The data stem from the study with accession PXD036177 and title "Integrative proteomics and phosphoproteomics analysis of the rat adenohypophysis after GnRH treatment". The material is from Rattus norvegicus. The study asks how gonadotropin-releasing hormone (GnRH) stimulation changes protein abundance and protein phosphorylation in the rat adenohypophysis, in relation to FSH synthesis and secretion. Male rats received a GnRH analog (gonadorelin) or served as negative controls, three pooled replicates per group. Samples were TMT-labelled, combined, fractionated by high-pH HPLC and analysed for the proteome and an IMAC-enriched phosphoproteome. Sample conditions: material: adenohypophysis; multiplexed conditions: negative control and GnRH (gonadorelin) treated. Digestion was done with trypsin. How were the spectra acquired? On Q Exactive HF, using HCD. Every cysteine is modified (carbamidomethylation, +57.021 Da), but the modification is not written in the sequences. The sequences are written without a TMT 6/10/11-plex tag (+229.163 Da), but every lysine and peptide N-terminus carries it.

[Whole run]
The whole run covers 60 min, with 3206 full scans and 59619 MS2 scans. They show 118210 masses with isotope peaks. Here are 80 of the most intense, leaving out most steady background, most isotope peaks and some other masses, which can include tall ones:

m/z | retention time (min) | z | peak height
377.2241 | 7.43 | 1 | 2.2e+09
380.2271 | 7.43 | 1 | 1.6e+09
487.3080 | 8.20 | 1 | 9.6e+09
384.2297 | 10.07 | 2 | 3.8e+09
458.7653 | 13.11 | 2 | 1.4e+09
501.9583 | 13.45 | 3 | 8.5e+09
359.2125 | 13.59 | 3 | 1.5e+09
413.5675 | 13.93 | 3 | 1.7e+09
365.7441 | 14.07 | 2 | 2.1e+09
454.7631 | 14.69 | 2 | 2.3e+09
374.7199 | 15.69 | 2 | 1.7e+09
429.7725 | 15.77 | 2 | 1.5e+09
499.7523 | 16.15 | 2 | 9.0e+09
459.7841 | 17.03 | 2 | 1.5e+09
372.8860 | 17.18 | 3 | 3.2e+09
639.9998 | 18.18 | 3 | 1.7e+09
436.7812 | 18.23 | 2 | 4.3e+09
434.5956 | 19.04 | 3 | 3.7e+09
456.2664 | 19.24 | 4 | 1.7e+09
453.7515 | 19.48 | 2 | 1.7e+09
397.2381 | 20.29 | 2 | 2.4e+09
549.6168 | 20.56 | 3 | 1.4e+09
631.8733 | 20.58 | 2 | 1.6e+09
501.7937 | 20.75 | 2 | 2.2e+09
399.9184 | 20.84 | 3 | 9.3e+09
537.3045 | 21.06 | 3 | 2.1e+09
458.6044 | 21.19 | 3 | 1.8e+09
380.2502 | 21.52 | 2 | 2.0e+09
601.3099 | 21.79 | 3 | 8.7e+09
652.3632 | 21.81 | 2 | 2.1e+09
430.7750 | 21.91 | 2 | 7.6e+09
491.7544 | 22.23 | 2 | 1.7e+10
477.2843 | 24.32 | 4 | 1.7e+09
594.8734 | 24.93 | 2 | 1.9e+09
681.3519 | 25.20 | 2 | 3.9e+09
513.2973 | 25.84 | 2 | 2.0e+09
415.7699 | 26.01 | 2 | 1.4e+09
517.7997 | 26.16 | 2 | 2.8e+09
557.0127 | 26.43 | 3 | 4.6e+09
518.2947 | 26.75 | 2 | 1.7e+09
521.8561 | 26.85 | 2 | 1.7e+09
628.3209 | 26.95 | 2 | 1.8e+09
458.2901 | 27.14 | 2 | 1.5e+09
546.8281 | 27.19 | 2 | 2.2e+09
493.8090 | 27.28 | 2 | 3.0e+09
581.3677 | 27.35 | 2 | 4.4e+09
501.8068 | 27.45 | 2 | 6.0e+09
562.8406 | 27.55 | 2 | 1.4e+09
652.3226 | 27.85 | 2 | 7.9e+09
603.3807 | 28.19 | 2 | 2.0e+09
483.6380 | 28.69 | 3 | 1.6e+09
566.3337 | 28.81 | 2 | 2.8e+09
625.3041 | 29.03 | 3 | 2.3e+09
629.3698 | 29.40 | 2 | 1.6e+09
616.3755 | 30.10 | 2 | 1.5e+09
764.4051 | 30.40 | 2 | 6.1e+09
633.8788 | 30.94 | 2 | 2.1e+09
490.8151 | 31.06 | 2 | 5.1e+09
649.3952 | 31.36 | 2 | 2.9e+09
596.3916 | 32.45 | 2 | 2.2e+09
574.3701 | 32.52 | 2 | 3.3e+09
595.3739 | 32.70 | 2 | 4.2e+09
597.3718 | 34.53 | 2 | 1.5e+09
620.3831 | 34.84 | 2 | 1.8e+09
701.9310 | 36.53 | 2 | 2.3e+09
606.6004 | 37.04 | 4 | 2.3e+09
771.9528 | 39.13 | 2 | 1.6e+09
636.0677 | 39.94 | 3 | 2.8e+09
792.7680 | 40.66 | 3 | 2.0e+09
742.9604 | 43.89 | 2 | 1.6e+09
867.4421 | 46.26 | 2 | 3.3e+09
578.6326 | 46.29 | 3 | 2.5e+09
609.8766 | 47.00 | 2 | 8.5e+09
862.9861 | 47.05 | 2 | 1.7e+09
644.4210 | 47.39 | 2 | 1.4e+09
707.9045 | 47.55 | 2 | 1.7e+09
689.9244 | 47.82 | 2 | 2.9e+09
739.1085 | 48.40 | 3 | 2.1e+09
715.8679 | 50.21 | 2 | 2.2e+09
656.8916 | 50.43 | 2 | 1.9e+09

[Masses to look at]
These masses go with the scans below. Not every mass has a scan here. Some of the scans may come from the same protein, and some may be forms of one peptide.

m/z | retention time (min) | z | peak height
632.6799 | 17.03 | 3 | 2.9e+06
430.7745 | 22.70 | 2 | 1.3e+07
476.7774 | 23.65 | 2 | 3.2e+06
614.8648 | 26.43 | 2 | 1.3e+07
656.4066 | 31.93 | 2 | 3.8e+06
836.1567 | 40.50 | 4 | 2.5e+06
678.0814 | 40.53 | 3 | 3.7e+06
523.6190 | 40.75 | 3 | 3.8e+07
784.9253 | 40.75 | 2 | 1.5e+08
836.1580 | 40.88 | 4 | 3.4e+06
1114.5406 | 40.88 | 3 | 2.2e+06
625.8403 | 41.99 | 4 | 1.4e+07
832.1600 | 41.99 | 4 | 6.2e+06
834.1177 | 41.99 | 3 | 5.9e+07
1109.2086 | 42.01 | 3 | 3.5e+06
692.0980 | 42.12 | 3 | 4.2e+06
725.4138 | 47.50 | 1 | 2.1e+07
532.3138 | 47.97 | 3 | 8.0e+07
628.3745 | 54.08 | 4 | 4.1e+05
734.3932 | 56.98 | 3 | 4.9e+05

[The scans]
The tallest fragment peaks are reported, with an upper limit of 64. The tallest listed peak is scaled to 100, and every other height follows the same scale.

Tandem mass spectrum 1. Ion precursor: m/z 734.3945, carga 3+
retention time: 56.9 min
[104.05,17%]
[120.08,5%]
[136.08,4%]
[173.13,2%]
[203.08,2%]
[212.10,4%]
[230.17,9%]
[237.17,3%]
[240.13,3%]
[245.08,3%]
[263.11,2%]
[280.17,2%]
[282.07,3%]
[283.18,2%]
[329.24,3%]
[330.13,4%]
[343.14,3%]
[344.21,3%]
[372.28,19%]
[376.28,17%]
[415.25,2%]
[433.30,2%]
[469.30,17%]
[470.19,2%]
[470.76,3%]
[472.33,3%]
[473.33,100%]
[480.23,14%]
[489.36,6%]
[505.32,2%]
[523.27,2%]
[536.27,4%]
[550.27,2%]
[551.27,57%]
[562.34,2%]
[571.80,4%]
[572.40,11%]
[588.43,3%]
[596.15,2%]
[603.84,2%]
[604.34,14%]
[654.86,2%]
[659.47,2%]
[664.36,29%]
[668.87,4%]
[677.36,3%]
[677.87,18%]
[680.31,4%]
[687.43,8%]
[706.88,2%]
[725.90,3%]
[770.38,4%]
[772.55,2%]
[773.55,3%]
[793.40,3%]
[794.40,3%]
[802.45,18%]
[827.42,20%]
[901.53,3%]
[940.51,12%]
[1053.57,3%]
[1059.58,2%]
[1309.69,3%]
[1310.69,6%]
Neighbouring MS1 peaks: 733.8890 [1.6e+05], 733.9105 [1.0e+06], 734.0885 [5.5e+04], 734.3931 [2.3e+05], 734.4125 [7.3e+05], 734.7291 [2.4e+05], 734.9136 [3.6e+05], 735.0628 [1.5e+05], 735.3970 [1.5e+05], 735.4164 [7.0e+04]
Peak identities: -
Proposed sequence: not identified

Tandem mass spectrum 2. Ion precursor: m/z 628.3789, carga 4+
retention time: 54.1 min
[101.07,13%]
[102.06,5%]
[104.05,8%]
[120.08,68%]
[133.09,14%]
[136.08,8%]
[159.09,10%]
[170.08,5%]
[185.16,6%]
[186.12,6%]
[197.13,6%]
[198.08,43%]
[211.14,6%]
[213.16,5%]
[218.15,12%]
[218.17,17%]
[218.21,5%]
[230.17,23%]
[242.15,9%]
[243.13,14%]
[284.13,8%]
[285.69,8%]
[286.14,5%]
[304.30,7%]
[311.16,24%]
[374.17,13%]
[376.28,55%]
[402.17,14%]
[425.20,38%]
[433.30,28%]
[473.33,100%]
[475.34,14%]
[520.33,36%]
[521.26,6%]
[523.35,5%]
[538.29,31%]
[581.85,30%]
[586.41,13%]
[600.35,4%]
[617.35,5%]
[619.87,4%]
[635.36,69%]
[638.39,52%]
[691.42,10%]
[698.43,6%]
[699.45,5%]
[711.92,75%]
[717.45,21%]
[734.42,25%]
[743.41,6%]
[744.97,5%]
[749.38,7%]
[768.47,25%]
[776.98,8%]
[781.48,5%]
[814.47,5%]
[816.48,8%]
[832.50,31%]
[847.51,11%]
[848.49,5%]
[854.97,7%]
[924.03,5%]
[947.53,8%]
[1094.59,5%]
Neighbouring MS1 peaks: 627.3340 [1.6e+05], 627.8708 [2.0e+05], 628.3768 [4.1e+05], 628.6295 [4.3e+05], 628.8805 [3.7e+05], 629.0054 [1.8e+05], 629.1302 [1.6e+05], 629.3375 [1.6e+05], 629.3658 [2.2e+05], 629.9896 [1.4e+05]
Peak identities:
376.28: y1 +K
433.30: y2 +G
520.33: y3 +S
635.36: y4 +D
734.42: y5 +V
847.51: y6 +L
581.85: b6++
638.39: b7++ +L
711.92: b8++ +F
768.47: b9++ +L
832.50: b10++ +Q
617.35: y4-H2O
185.16: internal-LV-CO
197.13: internal-PV
213.16: internal-LV
242.15: internal-LQ
101.07: Q immonium
120.08: F immonium
136.08: Y immonium
230.17: whole tag
Proposed sequence: YKPVTDLFLQLVDSGK (0.99)

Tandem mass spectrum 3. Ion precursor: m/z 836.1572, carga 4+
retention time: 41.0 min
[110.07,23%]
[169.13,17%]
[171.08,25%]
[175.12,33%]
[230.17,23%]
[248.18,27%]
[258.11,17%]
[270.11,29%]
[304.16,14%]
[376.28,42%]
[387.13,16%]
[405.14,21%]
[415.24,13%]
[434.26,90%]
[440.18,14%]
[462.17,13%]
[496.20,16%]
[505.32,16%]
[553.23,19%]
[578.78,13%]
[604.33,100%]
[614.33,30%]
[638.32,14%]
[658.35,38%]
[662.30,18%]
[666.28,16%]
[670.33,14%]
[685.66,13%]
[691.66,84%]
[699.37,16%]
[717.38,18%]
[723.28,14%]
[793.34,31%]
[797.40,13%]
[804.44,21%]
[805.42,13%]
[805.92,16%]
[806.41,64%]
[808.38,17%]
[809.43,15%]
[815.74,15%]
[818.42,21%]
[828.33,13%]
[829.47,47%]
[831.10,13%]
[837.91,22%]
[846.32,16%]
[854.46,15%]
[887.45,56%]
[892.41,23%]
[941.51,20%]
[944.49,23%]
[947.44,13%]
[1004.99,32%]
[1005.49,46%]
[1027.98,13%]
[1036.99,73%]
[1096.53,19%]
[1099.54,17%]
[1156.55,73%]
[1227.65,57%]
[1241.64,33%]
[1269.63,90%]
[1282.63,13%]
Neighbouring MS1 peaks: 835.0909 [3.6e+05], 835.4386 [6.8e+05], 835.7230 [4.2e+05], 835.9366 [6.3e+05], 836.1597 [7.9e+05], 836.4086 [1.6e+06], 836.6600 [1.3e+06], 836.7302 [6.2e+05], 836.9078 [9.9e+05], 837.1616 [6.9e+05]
Peak identities:
175.12: y1 +R
829.47: y7
415.24: y7++
944.49: y8 +D
1227.65: y11 +PSV
614.33: y11++
806.41: y15++
1036.99: y20++
691.66: y20+++
434.26: b2 +GF
604.33: b4 +P[+15.9949]G
717.38: b5 +P[+15.9949]
887.45: b7 +P[+15.9949]G
1156.55: b10 +PDG
1269.63: b11 +L
797.40: y15-H2O++
1004.99: y20-CH4SO++
1027.98: y20-H2O++
699.37: b5-H2O
1241.64: a11
171.08: internal-P[+15.9949]G
258.11: internal-P[+15.9949]GS
270.11: internal-GPD
405.14: internal-P[+15.9949]GSM[+15.9949]
440.18: internal-P[+15.9949]GPDG
462.17: internal-P[+15.9949]GSM[+15.9949]G
496.20: internal-P[+15.9949]P[+15.9949]GPD
553.23: internal-P[+15.9949]P[+15.9949]GPDG
110.07: H immonium
230.17: whole tag
1005.49: y20-CH4SO++ isotope
Proposed sequence: GFP[+15.9949]GP[+15.9949]P[+15.9949]GPDGLP[+15.9949]GSM[+15.9949]GP[+15.9949]P[+15.9949]GTPSVDHGFLVTR (0.40)

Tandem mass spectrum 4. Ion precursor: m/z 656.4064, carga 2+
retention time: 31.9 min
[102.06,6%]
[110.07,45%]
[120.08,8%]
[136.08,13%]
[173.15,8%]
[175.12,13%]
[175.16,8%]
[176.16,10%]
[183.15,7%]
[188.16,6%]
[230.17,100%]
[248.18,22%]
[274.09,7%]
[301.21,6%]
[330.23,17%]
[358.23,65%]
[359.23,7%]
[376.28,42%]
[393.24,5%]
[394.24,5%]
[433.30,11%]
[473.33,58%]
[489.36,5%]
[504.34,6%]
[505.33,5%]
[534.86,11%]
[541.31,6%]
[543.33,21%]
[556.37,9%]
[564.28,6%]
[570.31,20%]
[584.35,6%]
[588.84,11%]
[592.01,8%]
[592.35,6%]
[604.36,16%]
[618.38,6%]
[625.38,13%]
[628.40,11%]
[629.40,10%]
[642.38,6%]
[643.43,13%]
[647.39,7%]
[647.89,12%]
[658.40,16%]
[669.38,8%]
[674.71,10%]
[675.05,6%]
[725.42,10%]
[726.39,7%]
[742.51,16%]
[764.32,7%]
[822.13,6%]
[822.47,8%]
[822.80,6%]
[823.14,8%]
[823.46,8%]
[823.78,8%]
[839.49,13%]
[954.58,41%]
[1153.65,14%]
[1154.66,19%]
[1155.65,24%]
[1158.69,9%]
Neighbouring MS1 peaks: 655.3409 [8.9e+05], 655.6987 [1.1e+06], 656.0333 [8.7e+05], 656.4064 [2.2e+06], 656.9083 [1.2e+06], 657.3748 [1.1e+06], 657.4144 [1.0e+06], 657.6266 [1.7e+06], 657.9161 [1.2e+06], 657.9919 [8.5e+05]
Peak identities: -
Proposed sequence: unassigned

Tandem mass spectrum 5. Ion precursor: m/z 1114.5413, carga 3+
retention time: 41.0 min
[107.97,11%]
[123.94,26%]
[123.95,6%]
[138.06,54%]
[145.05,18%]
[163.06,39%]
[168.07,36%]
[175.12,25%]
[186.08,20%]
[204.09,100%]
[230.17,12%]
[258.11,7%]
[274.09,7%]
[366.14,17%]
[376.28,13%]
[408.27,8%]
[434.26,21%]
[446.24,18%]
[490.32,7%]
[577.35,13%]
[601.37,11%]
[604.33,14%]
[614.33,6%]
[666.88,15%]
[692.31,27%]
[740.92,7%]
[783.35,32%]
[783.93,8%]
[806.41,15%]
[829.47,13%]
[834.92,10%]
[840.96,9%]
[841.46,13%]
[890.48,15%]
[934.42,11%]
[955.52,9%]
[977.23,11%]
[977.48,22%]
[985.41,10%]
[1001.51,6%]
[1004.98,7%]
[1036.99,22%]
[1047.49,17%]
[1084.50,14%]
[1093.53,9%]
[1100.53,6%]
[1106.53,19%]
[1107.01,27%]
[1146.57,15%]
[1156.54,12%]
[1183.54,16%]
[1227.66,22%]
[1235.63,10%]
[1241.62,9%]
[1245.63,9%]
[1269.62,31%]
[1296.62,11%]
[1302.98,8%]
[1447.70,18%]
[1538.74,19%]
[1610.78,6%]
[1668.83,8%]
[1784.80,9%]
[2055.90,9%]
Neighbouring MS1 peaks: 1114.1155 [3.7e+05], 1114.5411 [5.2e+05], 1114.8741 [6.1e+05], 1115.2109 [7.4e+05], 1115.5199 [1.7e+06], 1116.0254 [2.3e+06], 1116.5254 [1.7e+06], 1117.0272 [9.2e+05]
Peak identities:
175.12: y1 +R
829.47: y7
1227.66: y11
614.33: y11++
806.41: y15++
1668.83: y16 +G
834.92: y16++
1036.99: y20++
1093.53: y21++ +L
434.26: b2 +GF
604.33: b4 +P[+15.9949]G
1156.54: b10
1269.62: b11 +L
230.17: whole tag
Proposed sequence: GFP[+15.9949]GP[+15.9949]P[+15.9949]GPDGLP[+15.9949]GSM[+15.9949]GP[+15.9949]P[+15.9949]GTPSVDHGFLVTR (0.20); else GFP[+15.9949]GPP[+15.9949]GP[+15.9949]DGLP[+15.9949]GSM[+15.9949]GP[+15.9949]P[+15.9949]GTPSVDHGFLVTR (0.20)
The site of the modification is ambiguous.

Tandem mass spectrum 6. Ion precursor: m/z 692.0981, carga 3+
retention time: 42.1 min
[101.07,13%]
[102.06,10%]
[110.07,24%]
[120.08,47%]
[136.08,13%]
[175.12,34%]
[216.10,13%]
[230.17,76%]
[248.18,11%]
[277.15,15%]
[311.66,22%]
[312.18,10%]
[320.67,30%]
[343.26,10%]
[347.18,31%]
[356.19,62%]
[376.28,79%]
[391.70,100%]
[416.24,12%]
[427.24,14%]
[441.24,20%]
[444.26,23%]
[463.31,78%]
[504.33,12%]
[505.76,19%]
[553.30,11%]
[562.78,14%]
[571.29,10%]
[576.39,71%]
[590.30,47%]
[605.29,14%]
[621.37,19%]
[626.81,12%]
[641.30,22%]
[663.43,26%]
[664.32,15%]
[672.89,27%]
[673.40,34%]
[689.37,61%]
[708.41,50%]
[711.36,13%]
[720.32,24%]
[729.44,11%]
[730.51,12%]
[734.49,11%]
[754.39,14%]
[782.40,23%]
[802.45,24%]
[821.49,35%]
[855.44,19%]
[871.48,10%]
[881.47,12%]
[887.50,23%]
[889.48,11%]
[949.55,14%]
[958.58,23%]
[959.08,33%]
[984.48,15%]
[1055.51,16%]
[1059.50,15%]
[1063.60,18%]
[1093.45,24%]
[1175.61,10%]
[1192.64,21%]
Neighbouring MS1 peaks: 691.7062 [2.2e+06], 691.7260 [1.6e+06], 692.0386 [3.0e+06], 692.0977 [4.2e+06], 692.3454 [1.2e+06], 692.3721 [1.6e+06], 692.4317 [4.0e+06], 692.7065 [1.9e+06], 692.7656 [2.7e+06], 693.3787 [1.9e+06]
Peak identities:
376.28: y1 +K
504.33: y2 +Q
730.51: y4 +LI
343.26: b1 +L
672.89: b8++
729.44: b9++ +L
463.31: b4-NH3++
101.07: Q immonium
102.06: E immonium
230.17: whole tag
673.40: b8++ isotope
Proposed sequence: LIEKGETDLIQK (0.90)
Probably co-isolated: GTSDVLSQAETLAEEHR/3 at m/z 691.36, with y1 175.12, y2 312.18, b4 590.30, y5 641.30, b5 689.37, y6 754.39, b6 802.45, y7 855.44, b7 889.48, y8 984.48, y9 1055.51

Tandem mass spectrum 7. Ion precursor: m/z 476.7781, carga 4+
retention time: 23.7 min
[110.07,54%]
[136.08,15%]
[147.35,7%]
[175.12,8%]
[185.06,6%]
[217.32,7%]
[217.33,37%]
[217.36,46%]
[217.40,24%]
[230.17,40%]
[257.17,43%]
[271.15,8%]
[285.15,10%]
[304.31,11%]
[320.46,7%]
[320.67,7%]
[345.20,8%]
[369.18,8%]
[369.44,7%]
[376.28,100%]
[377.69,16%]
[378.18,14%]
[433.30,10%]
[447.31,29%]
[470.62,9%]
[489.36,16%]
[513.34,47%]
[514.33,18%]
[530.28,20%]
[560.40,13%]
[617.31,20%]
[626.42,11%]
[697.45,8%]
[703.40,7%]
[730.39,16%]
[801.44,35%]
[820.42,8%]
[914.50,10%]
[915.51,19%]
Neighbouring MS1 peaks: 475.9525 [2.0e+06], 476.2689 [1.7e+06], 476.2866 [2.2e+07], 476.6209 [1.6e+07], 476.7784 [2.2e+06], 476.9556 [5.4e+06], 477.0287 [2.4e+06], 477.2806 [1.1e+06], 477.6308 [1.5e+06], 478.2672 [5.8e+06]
Peak identities: -
Proposed sequence: none found

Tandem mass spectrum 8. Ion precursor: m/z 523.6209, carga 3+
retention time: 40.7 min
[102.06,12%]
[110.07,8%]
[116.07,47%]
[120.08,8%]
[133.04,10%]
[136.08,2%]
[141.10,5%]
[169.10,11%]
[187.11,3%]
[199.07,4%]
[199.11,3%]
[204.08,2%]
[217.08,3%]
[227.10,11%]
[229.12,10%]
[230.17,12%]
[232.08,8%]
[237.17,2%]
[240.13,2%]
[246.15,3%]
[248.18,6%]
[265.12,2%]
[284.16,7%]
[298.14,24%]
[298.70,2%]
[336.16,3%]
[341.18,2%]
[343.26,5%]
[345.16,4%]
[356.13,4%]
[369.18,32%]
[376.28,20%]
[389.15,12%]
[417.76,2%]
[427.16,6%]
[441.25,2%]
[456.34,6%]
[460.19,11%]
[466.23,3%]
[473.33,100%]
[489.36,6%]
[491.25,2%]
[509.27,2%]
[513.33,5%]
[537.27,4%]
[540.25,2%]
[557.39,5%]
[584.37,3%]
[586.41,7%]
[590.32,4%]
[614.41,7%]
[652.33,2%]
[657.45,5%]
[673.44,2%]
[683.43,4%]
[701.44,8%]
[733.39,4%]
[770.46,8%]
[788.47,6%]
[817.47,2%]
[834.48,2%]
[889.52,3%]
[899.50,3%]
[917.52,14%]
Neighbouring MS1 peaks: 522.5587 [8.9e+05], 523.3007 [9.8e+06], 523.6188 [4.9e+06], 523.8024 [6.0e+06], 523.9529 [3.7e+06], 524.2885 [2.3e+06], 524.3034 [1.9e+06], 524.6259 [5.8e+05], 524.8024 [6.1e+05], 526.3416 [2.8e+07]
Peak identities:
116.07: y1 +P
187.11: y2 +A
284.16: y3 +P
652.33: y7
343.26: b1 +I
456.34: b2 +L
557.39: b3 +T
614.41: b4 +G
701.44: b5 +S
788.47: b6 +S
917.52: b7 +E
169.10: y2-H2O
537.27: y6-H2O
683.43: b5-H2O
770.46: b6-H2O
899.50: b7-H2O
586.41: a4
889.52: a7
240.13: internal-AAP
298.14: internal-PEA
369.18: internal-PEAA
466.23: internal-PEAAP
102.06: E immonium
230.17: whole tag
Proposed sequence: ILTGSSEPEAAPAP (0.99)

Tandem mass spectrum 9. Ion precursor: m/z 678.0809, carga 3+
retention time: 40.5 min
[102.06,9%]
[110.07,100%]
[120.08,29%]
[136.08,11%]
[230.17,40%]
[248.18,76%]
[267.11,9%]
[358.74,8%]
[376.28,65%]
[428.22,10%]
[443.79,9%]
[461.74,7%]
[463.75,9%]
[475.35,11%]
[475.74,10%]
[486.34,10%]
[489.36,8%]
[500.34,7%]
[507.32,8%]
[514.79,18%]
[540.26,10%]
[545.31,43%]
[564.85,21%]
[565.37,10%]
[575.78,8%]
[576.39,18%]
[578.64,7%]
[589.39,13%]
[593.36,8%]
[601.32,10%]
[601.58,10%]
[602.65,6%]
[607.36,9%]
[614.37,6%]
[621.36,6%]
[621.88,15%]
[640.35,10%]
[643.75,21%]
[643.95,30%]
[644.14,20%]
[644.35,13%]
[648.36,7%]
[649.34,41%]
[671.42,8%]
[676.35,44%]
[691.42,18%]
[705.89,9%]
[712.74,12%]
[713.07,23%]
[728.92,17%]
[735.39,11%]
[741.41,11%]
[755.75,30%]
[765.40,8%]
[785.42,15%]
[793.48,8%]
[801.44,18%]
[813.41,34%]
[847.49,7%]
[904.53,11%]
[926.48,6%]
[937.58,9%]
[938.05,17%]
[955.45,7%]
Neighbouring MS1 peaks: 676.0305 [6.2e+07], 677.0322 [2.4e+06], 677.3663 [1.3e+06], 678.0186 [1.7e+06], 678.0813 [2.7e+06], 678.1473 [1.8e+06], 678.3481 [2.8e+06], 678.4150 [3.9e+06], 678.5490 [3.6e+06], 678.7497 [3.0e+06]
Peak identities:
376.28: y1 +K
489.36: y2 +L
576.39: y3 +S
691.42: y4 +D
904.53: y7 +GGV
358.74: b2++ +KE
443.79: b4++ +LG
500.34: b5++ +L
564.85: b6++ +E
593.36: b7++ +G
621.88: b8++ +G
671.42: b9++ +V
728.92: b10++ +D
102.06: E immonium
230.17: whole tag
Proposed sequence: KELGLEGGVDSLK (0.99)

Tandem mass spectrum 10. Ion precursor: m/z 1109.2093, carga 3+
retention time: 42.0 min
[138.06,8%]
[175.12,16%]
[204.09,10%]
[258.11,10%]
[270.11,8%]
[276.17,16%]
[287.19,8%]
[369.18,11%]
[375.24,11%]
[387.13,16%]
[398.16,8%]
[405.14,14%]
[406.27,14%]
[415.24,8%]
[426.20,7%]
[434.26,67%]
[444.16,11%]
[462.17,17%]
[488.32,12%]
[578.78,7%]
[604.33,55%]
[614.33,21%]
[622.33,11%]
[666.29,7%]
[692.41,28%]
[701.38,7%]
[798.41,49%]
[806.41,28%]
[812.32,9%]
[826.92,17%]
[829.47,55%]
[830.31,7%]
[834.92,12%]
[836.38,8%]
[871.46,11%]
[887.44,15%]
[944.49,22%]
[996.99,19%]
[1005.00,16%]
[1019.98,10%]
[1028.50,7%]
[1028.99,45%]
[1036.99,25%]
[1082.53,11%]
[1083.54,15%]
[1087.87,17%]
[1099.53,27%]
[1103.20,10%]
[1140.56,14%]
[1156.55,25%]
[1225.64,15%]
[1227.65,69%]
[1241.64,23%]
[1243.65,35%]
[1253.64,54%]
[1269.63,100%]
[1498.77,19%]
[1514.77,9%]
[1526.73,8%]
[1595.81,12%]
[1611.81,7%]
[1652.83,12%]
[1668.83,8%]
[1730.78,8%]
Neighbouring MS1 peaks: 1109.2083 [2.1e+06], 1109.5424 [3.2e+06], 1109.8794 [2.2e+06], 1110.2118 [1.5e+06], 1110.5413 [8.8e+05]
Peak identities:
175.12: y1 +R
276.17: y2 +T
375.24: y3 +V
488.32: y4 +L
692.41: y6 +GF
829.47: y7 +H
415.24: y7++
944.49: y8 +D
1227.65: y11 +PSV
614.33: y11++
1498.77: y14 +P[+15.9949]GT
1595.81: y15 +P
798.41: y15++
1652.83: y16 +G
826.92: y16++
1028.99: y20++
287.19: b1 +G
434.26: b2 +F
604.33: b4 +P[+15.9949]G
701.38: b5 +P
871.46: b7 +P[+15.9949]G
1099.53: b9 +P[+15.9949]D
1156.55: b10 +G
1269.63: b11 +L
1526.73: b14 +P[+15.9949]GS
1730.78: b16 +M[+15.9949]G
996.99: y20-CH4SO++
1019.98: y20-H2O++
406.27: a2
1241.64: a11
1087.87: p-CH4SO+++
1103.20: p-H2O+++
258.11: internal-P[+15.9949]GS
369.18: internal-PP[+15.9949]GT
405.14: internal-P[+15.9949]GSM[+15.9949]
462.17: internal-P[+15.9949]GSM[+15.9949]G
Proposed sequence: GFP[+15.9949]GPP[+15.9949]GP[+15.9949]DGLP[+15.9949]GSM[+15.9949]GPP[+15.9949]GTPSVDHGFLVTR (0.50); else GFP[+15.9949]GP[+15.9949]P[+15.9949]GPDGLP[+15.9949]GSM[+15.9949]GPP[+15.9949]GTPSVDHGFLVTR (0.10); else GFP[+15.9949]GP[+15.9949]P[+15.9949]GPDGLP[+15.9949]GSMGP[+15.9949]P[+15.9949]GTPSVDHGFLVTR (0.05)
The site of the modification is ambiguous.

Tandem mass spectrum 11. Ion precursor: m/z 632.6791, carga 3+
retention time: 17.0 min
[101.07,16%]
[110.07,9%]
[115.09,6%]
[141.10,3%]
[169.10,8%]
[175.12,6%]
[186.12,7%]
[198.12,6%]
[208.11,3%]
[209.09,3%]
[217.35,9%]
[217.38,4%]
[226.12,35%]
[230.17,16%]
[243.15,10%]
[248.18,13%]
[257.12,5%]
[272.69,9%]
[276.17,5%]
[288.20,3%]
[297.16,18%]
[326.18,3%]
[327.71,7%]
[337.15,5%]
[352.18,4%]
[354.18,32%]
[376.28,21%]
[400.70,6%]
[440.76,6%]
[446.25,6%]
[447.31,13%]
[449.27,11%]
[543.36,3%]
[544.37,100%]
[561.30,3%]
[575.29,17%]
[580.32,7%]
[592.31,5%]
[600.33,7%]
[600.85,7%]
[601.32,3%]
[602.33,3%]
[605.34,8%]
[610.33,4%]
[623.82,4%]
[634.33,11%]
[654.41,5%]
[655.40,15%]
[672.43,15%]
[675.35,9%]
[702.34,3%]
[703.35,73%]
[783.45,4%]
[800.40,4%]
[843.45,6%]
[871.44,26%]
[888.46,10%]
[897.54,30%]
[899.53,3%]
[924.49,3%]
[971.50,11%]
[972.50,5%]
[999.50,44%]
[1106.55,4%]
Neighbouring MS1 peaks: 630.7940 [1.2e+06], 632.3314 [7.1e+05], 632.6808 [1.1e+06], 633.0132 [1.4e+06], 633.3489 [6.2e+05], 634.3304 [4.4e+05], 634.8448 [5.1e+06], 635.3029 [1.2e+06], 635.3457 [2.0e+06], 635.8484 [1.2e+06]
Peak identities:
376.28: y1 +K
447.31: y2 +A
544.37: y3 +P
272.69: y3++
672.43: y4 +Q
897.54: y6 +PQ
449.27: y6++
446.25: b2 +SE
575.29: b3 +E
703.35: b4 +Q
800.40: b5 +P
871.44: b6 +A
999.50: b7 +Q
655.40: y4-NH3
440.76: y6-NH3++
675.35: a4
843.45: a6
971.50: a7
141.10: internal-PA-CO
169.10: internal-PA
198.12: internal-QP-CO
226.12: internal-QP
257.12: internal-QQ
297.16: internal-QPA
354.18: internal-QPQ
101.07: Q immonium
230.17: whole tag
Proposed sequence: SEEQPAQPQQPAK (0.99)

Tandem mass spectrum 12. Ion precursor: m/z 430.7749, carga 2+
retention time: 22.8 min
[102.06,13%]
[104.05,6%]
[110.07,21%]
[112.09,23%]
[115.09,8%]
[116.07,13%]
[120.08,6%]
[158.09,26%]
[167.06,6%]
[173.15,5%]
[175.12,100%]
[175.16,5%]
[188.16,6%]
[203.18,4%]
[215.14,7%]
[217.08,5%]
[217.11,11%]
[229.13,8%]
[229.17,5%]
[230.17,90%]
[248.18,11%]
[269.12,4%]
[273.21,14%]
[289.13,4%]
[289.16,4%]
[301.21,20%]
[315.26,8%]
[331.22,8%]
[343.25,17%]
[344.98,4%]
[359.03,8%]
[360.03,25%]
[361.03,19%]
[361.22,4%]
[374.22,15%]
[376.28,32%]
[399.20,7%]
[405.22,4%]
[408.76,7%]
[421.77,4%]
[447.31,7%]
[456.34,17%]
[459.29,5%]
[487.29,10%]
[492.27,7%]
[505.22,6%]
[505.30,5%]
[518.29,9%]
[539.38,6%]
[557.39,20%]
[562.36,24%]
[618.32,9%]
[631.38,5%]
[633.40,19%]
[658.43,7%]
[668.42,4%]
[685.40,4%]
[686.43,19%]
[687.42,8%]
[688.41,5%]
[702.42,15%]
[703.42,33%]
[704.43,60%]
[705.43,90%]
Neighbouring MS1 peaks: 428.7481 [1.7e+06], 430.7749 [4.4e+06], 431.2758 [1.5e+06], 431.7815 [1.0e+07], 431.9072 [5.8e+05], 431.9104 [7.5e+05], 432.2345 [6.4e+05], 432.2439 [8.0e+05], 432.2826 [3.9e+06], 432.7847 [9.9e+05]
Peak identities: -
Proposed sequence: no confident match

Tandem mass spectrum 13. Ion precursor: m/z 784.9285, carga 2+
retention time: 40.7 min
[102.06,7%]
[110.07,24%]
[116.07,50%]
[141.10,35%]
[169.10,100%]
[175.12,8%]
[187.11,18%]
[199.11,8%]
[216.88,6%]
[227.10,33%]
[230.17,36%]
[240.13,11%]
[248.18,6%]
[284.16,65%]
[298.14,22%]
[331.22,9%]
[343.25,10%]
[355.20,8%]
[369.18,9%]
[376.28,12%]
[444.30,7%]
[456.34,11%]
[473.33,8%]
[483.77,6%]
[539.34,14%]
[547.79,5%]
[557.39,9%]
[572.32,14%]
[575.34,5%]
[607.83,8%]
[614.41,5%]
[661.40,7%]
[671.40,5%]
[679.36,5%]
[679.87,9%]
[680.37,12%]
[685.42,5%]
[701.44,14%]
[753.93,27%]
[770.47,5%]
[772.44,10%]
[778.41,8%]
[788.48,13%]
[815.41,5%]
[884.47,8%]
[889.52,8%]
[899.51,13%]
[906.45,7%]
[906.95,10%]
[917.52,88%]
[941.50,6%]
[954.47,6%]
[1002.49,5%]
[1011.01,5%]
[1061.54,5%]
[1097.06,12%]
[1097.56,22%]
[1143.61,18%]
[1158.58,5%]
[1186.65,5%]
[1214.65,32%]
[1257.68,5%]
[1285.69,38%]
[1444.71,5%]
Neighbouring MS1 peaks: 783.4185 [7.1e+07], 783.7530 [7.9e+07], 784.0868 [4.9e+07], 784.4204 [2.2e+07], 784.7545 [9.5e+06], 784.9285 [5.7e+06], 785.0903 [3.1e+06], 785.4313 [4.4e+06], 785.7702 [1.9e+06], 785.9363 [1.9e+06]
Same neutral mass as scan 8, at another charge and at about the same time. Recurring here: scan 8's b3, b4, b5, b6, b7, y1, y2 and y3.
Peak identities:
116.07: y1 +P
187.11: y2 +A
284.16: y3 +P
355.20: y4 +A
343.25: b1 +I
456.34: b2 +L
557.39: b3 +T
614.41: b4 +G
701.44: b5 +S
788.48: b6 +S
917.52: b7 +E
1143.61: b9 +PE
1214.65: b10 +A
1285.69: b11 +A
169.10: y2-H2O
770.47: b6-H2O
899.51: b7-H2O
889.52: a7
1186.65: a10
199.11: internal-EP-CO
227.10: internal-EP
240.13: internal-AAP
298.14: internal-PEA
369.18: internal-PEAA
102.06: E immonium
230.17: whole tag
Proposed sequence: ILTGSSEPEAAPAP (0.90)

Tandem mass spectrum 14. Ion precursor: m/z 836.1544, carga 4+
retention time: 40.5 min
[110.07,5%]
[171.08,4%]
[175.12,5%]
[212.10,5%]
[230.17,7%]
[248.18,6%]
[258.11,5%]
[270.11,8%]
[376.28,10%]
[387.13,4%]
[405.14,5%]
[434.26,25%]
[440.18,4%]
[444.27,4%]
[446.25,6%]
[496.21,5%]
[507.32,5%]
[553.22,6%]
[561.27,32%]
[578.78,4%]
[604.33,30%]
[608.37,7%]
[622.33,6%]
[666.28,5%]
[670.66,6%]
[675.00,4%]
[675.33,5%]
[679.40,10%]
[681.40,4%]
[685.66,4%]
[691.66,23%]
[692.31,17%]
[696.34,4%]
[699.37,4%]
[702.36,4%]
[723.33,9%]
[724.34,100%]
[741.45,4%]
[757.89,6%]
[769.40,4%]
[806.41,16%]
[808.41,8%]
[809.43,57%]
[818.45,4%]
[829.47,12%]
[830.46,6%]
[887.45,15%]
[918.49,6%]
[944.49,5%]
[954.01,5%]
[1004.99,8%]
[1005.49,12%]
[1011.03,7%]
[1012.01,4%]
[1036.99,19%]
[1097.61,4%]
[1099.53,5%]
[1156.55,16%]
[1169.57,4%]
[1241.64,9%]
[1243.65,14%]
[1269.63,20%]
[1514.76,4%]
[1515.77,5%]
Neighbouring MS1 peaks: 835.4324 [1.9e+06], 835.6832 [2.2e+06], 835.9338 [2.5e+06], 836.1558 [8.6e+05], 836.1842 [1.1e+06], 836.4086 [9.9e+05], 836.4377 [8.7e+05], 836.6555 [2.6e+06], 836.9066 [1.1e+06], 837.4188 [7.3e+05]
Peak identities:
175.12: y1 +R
829.47: y7
944.49: y8 +D
1243.65: y11 +P[+15.9949]SV
622.33: y11++
1514.76: y14 +P[+15.9949]GT
757.89: y14++
806.41: y15++ +P
1036.99: y20++
691.66: y20+++
434.26: b2 +GF
604.33: b4 +P[+15.9949]G
887.45: b7 +P[+15.9949]P[+15.9949]G
1099.53: b9 +PD
1156.55: b10 +G
1269.63: b11 +L
1004.99: y20-CH4SO++
699.37: b5-H2O
1241.64: a11
258.11: internal-P[+15.9949]GS
270.11: internal-GPD
405.14: internal-P[+15.9949]GSM[+15.9949]
440.18: internal-P[+15.9949]GPDG
496.21: internal-P[+15.9949]P[+15.9949]GPD
553.22: internal-P[+15.9949]P[+15.9949]GPDG
110.07: H immonium
230.17: whole tag
1005.49: y20-CH4SO++ isotope
1515.77: y14 isotope
Proposed sequence: GFP[+15.9949]GP[+15.9949]P[+15.9949]GPDGLP[+15.9949]GSM[+15.9949]GPP[+15.9949]GTP[+15.9949]SVDHGFLVTR (0.40)

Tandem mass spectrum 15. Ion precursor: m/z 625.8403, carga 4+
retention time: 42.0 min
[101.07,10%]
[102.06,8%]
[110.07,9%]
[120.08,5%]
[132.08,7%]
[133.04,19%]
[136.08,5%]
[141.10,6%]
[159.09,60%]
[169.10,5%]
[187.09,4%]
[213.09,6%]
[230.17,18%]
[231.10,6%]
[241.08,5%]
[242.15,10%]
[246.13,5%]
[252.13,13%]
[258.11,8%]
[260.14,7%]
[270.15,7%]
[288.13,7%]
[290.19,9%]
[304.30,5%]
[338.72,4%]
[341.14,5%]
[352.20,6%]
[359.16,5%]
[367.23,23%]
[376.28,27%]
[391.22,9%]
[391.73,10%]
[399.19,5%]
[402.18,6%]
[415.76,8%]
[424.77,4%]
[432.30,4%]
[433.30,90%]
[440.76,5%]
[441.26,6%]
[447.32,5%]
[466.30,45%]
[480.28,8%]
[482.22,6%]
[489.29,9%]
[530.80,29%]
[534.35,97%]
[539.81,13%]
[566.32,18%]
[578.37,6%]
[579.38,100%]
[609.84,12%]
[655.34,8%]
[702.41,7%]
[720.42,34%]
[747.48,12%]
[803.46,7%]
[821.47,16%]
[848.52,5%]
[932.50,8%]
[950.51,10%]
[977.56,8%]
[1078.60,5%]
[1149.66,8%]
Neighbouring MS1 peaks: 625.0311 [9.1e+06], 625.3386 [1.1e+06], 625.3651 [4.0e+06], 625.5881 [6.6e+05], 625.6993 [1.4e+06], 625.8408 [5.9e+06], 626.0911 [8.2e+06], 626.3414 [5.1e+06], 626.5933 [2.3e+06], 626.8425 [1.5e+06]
Peak identities:
376.28: y1 +K
433.30: y2 +G
534.35: y3 +T
720.42: y4 +W
821.47: y5 +T
950.51: y6 +E
367.23: b1 +H
466.30: b2 +V
579.38: b3 +L
290.19: b3++
338.72: b4++ +P
747.48: b5 +A
848.52: b6 +T
424.77: b6++
977.56: b7 +E
489.29: b7++
539.81: b8++ +T
1149.66: b9 +A
655.34: b10++ +C
702.41: y4-H2O
352.20: y4-NH3++
803.46: y5-H2O
932.50: y6-H2O
415.76: b6-H2O++
480.28: b7-H2O++
530.80: b8-H2O++
566.32: b9-H2O++
141.10: internal-PA-CO
169.10: internal-PA
213.09: internal-TE-H2O
231.10: internal-TE
242.15: internal-LQ
252.13: internal-PAT-H2O
258.11: internal-QE
260.14: internal-TW-CO
270.15: internal-PAT
288.13: internal-TW
341.14: internal-QET-H2O
359.16: internal-QET
399.19: internal-PATE
402.18: internal-CLQ
101.07: Q immonium
102.06: E immonium
110.07: H immonium
133.04: C(cam) immonium
159.09: W immonium
230.17: whole tag
Proposed sequence: HVLPATETACLQETWTGK (0.99)

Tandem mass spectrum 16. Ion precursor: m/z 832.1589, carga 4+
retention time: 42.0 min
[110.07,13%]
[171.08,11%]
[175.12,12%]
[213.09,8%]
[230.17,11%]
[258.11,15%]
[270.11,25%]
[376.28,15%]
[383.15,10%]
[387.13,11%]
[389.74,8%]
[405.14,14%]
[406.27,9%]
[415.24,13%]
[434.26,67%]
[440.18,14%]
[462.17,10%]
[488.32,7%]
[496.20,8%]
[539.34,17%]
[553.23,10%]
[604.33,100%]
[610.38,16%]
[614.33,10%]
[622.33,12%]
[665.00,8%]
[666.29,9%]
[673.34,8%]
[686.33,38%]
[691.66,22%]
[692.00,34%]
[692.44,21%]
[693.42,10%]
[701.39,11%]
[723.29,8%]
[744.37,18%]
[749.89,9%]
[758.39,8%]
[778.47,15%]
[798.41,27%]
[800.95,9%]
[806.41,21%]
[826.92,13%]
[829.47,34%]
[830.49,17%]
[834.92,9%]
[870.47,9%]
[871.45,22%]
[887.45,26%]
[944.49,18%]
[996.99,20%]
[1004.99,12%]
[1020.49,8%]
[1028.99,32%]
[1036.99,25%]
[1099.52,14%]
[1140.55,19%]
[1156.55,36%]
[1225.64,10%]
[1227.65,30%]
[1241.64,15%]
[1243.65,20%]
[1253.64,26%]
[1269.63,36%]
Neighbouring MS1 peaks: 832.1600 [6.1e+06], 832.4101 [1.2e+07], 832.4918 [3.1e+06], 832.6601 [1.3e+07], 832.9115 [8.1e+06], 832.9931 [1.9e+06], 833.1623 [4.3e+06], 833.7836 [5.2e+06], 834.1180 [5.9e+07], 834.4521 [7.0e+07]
Peak identities:
175.12: y1 +R
488.32: y4 +LVT
829.47: y7 +HGF
415.24: y7++
944.49: y8 +D
1227.65: y11 +PSV
614.33: y11++
749.89: y14++ +P[+15.9949]GT
798.41: y15++ +P
826.92: y16++ +G
1028.99: y20++
686.33: y20+++
434.26: b2 +GF
604.33: b4 +P[+15.9949]G
701.39: b5 +P
871.45: b7 +P[+15.9949]G
1099.52: b9 +P[+15.9949]D
1156.55: b10 +G
1269.63: b11 +L
996.99: y20-CH4SO++
1020.49: y20-NH3++
406.27: a2
1241.64: a11
171.08: internal-P[+15.9949]G
258.11: internal-P[+15.9949]GS
405.14: internal-P[+15.9949]GSM[+15.9949]
462.17: internal-P[+15.9949]GSM[+15.9949]G
496.20: internal-PP[+15.9949]GP[+15.9949]D
553.23: internal-PP[+15.9949]GP[+15.9949]DG
110.07: H immonium
230.17: whole tag
Proposed sequence: GFP[+15.9949]GPP[+15.9949]GP[+15.9949]DGLP[+15.9949]GSM[+15.9949]GPP[+15.9949]GTPSVDHGFLVTR (0.30)

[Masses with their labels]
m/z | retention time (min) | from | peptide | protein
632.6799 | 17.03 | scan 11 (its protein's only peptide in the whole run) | SEEQPAQPQQPAK | Gramd4 (rests on one peptide)
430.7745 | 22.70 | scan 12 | unknown | -
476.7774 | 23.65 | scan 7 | unknown | -
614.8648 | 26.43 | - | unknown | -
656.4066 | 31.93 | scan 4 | unknown | -
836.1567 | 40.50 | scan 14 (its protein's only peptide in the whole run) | GFP[+15.9949]GP[+15.9949]P[+15.9949]GPDGLP[+15.9949]GSM[+15.9949]GPP[+15.9949]GTP[+15.9949]SVDHGFLVTR (only a guess) | Col4a1, if the peptide is right (rests on one peptide)
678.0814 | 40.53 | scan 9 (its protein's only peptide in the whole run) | KELGLEGGVDSLK | Dnajc9 (rests on one peptide)
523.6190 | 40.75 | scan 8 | ILTGSSEPEAAPAP | Pcsk1n
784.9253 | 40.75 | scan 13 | ILTGSSEPEAAPAP | Pcsk1n
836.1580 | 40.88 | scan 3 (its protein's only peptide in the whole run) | GFP[+15.9949]GP[+15.9949]P[+15.9949]GPDGLP[+15.9949]GSM[+15.9949]GP[+15.9949]P[+15.9949]GTPSVDHGFLVTR (only a guess) | Col4a1, if the peptide is right (rests on one peptide)
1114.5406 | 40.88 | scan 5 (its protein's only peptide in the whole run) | GFP[+15.9949]GP[+15.9949]P[+15.9949]GPDGLP[+15.9949]GSM[+15.9949]GP[+15.9949]P[+15.9949]GTPSVDHGFLVTR (only a guess) | Col4a1, if the peptide is right (rests on one peptide)
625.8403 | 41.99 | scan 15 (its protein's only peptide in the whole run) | HVLPATETACLQETWTGK | Cnpy4 (rests on one peptide)
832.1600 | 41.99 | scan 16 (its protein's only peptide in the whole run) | GFP[+15.9949]GPP[+15.9949]GP[+15.9949]DGLP[+15.9949]GSM[+15.9949]GPP[+15.9949]GTPSVDHGFLVTR (only a guess) | Col4a1, if the peptide is right (rests on one peptide)
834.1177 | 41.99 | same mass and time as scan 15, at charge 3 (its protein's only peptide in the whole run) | HVLPATETACLQETWTGK | Cnpy4 (rests on one peptide)
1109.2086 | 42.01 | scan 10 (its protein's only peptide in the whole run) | GFP[+15.9949]GPP[+15.9949]GP[+15.9949]DGLP[+15.9949]GSM[+15.9949]GPP[+15.9949]GTPSVDHGFLVTR (uncertain) | Col4a1, if the peptide is right (rests on one peptide)
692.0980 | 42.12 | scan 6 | LIEKGETDLIQK | Lrpprc
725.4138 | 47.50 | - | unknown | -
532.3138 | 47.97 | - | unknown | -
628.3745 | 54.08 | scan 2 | YKPVTDLFLQLVDSGK | Lrpprc
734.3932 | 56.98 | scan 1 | unknown | -

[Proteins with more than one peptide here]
- Scans 2 and 6: 2 peptides of Leucine-rich PPR motif-containing protein, mitochondrial (Lrpprc, Q5SGE0). These scans cover residues 864-875 and 1249-1264 of its 1392 residues.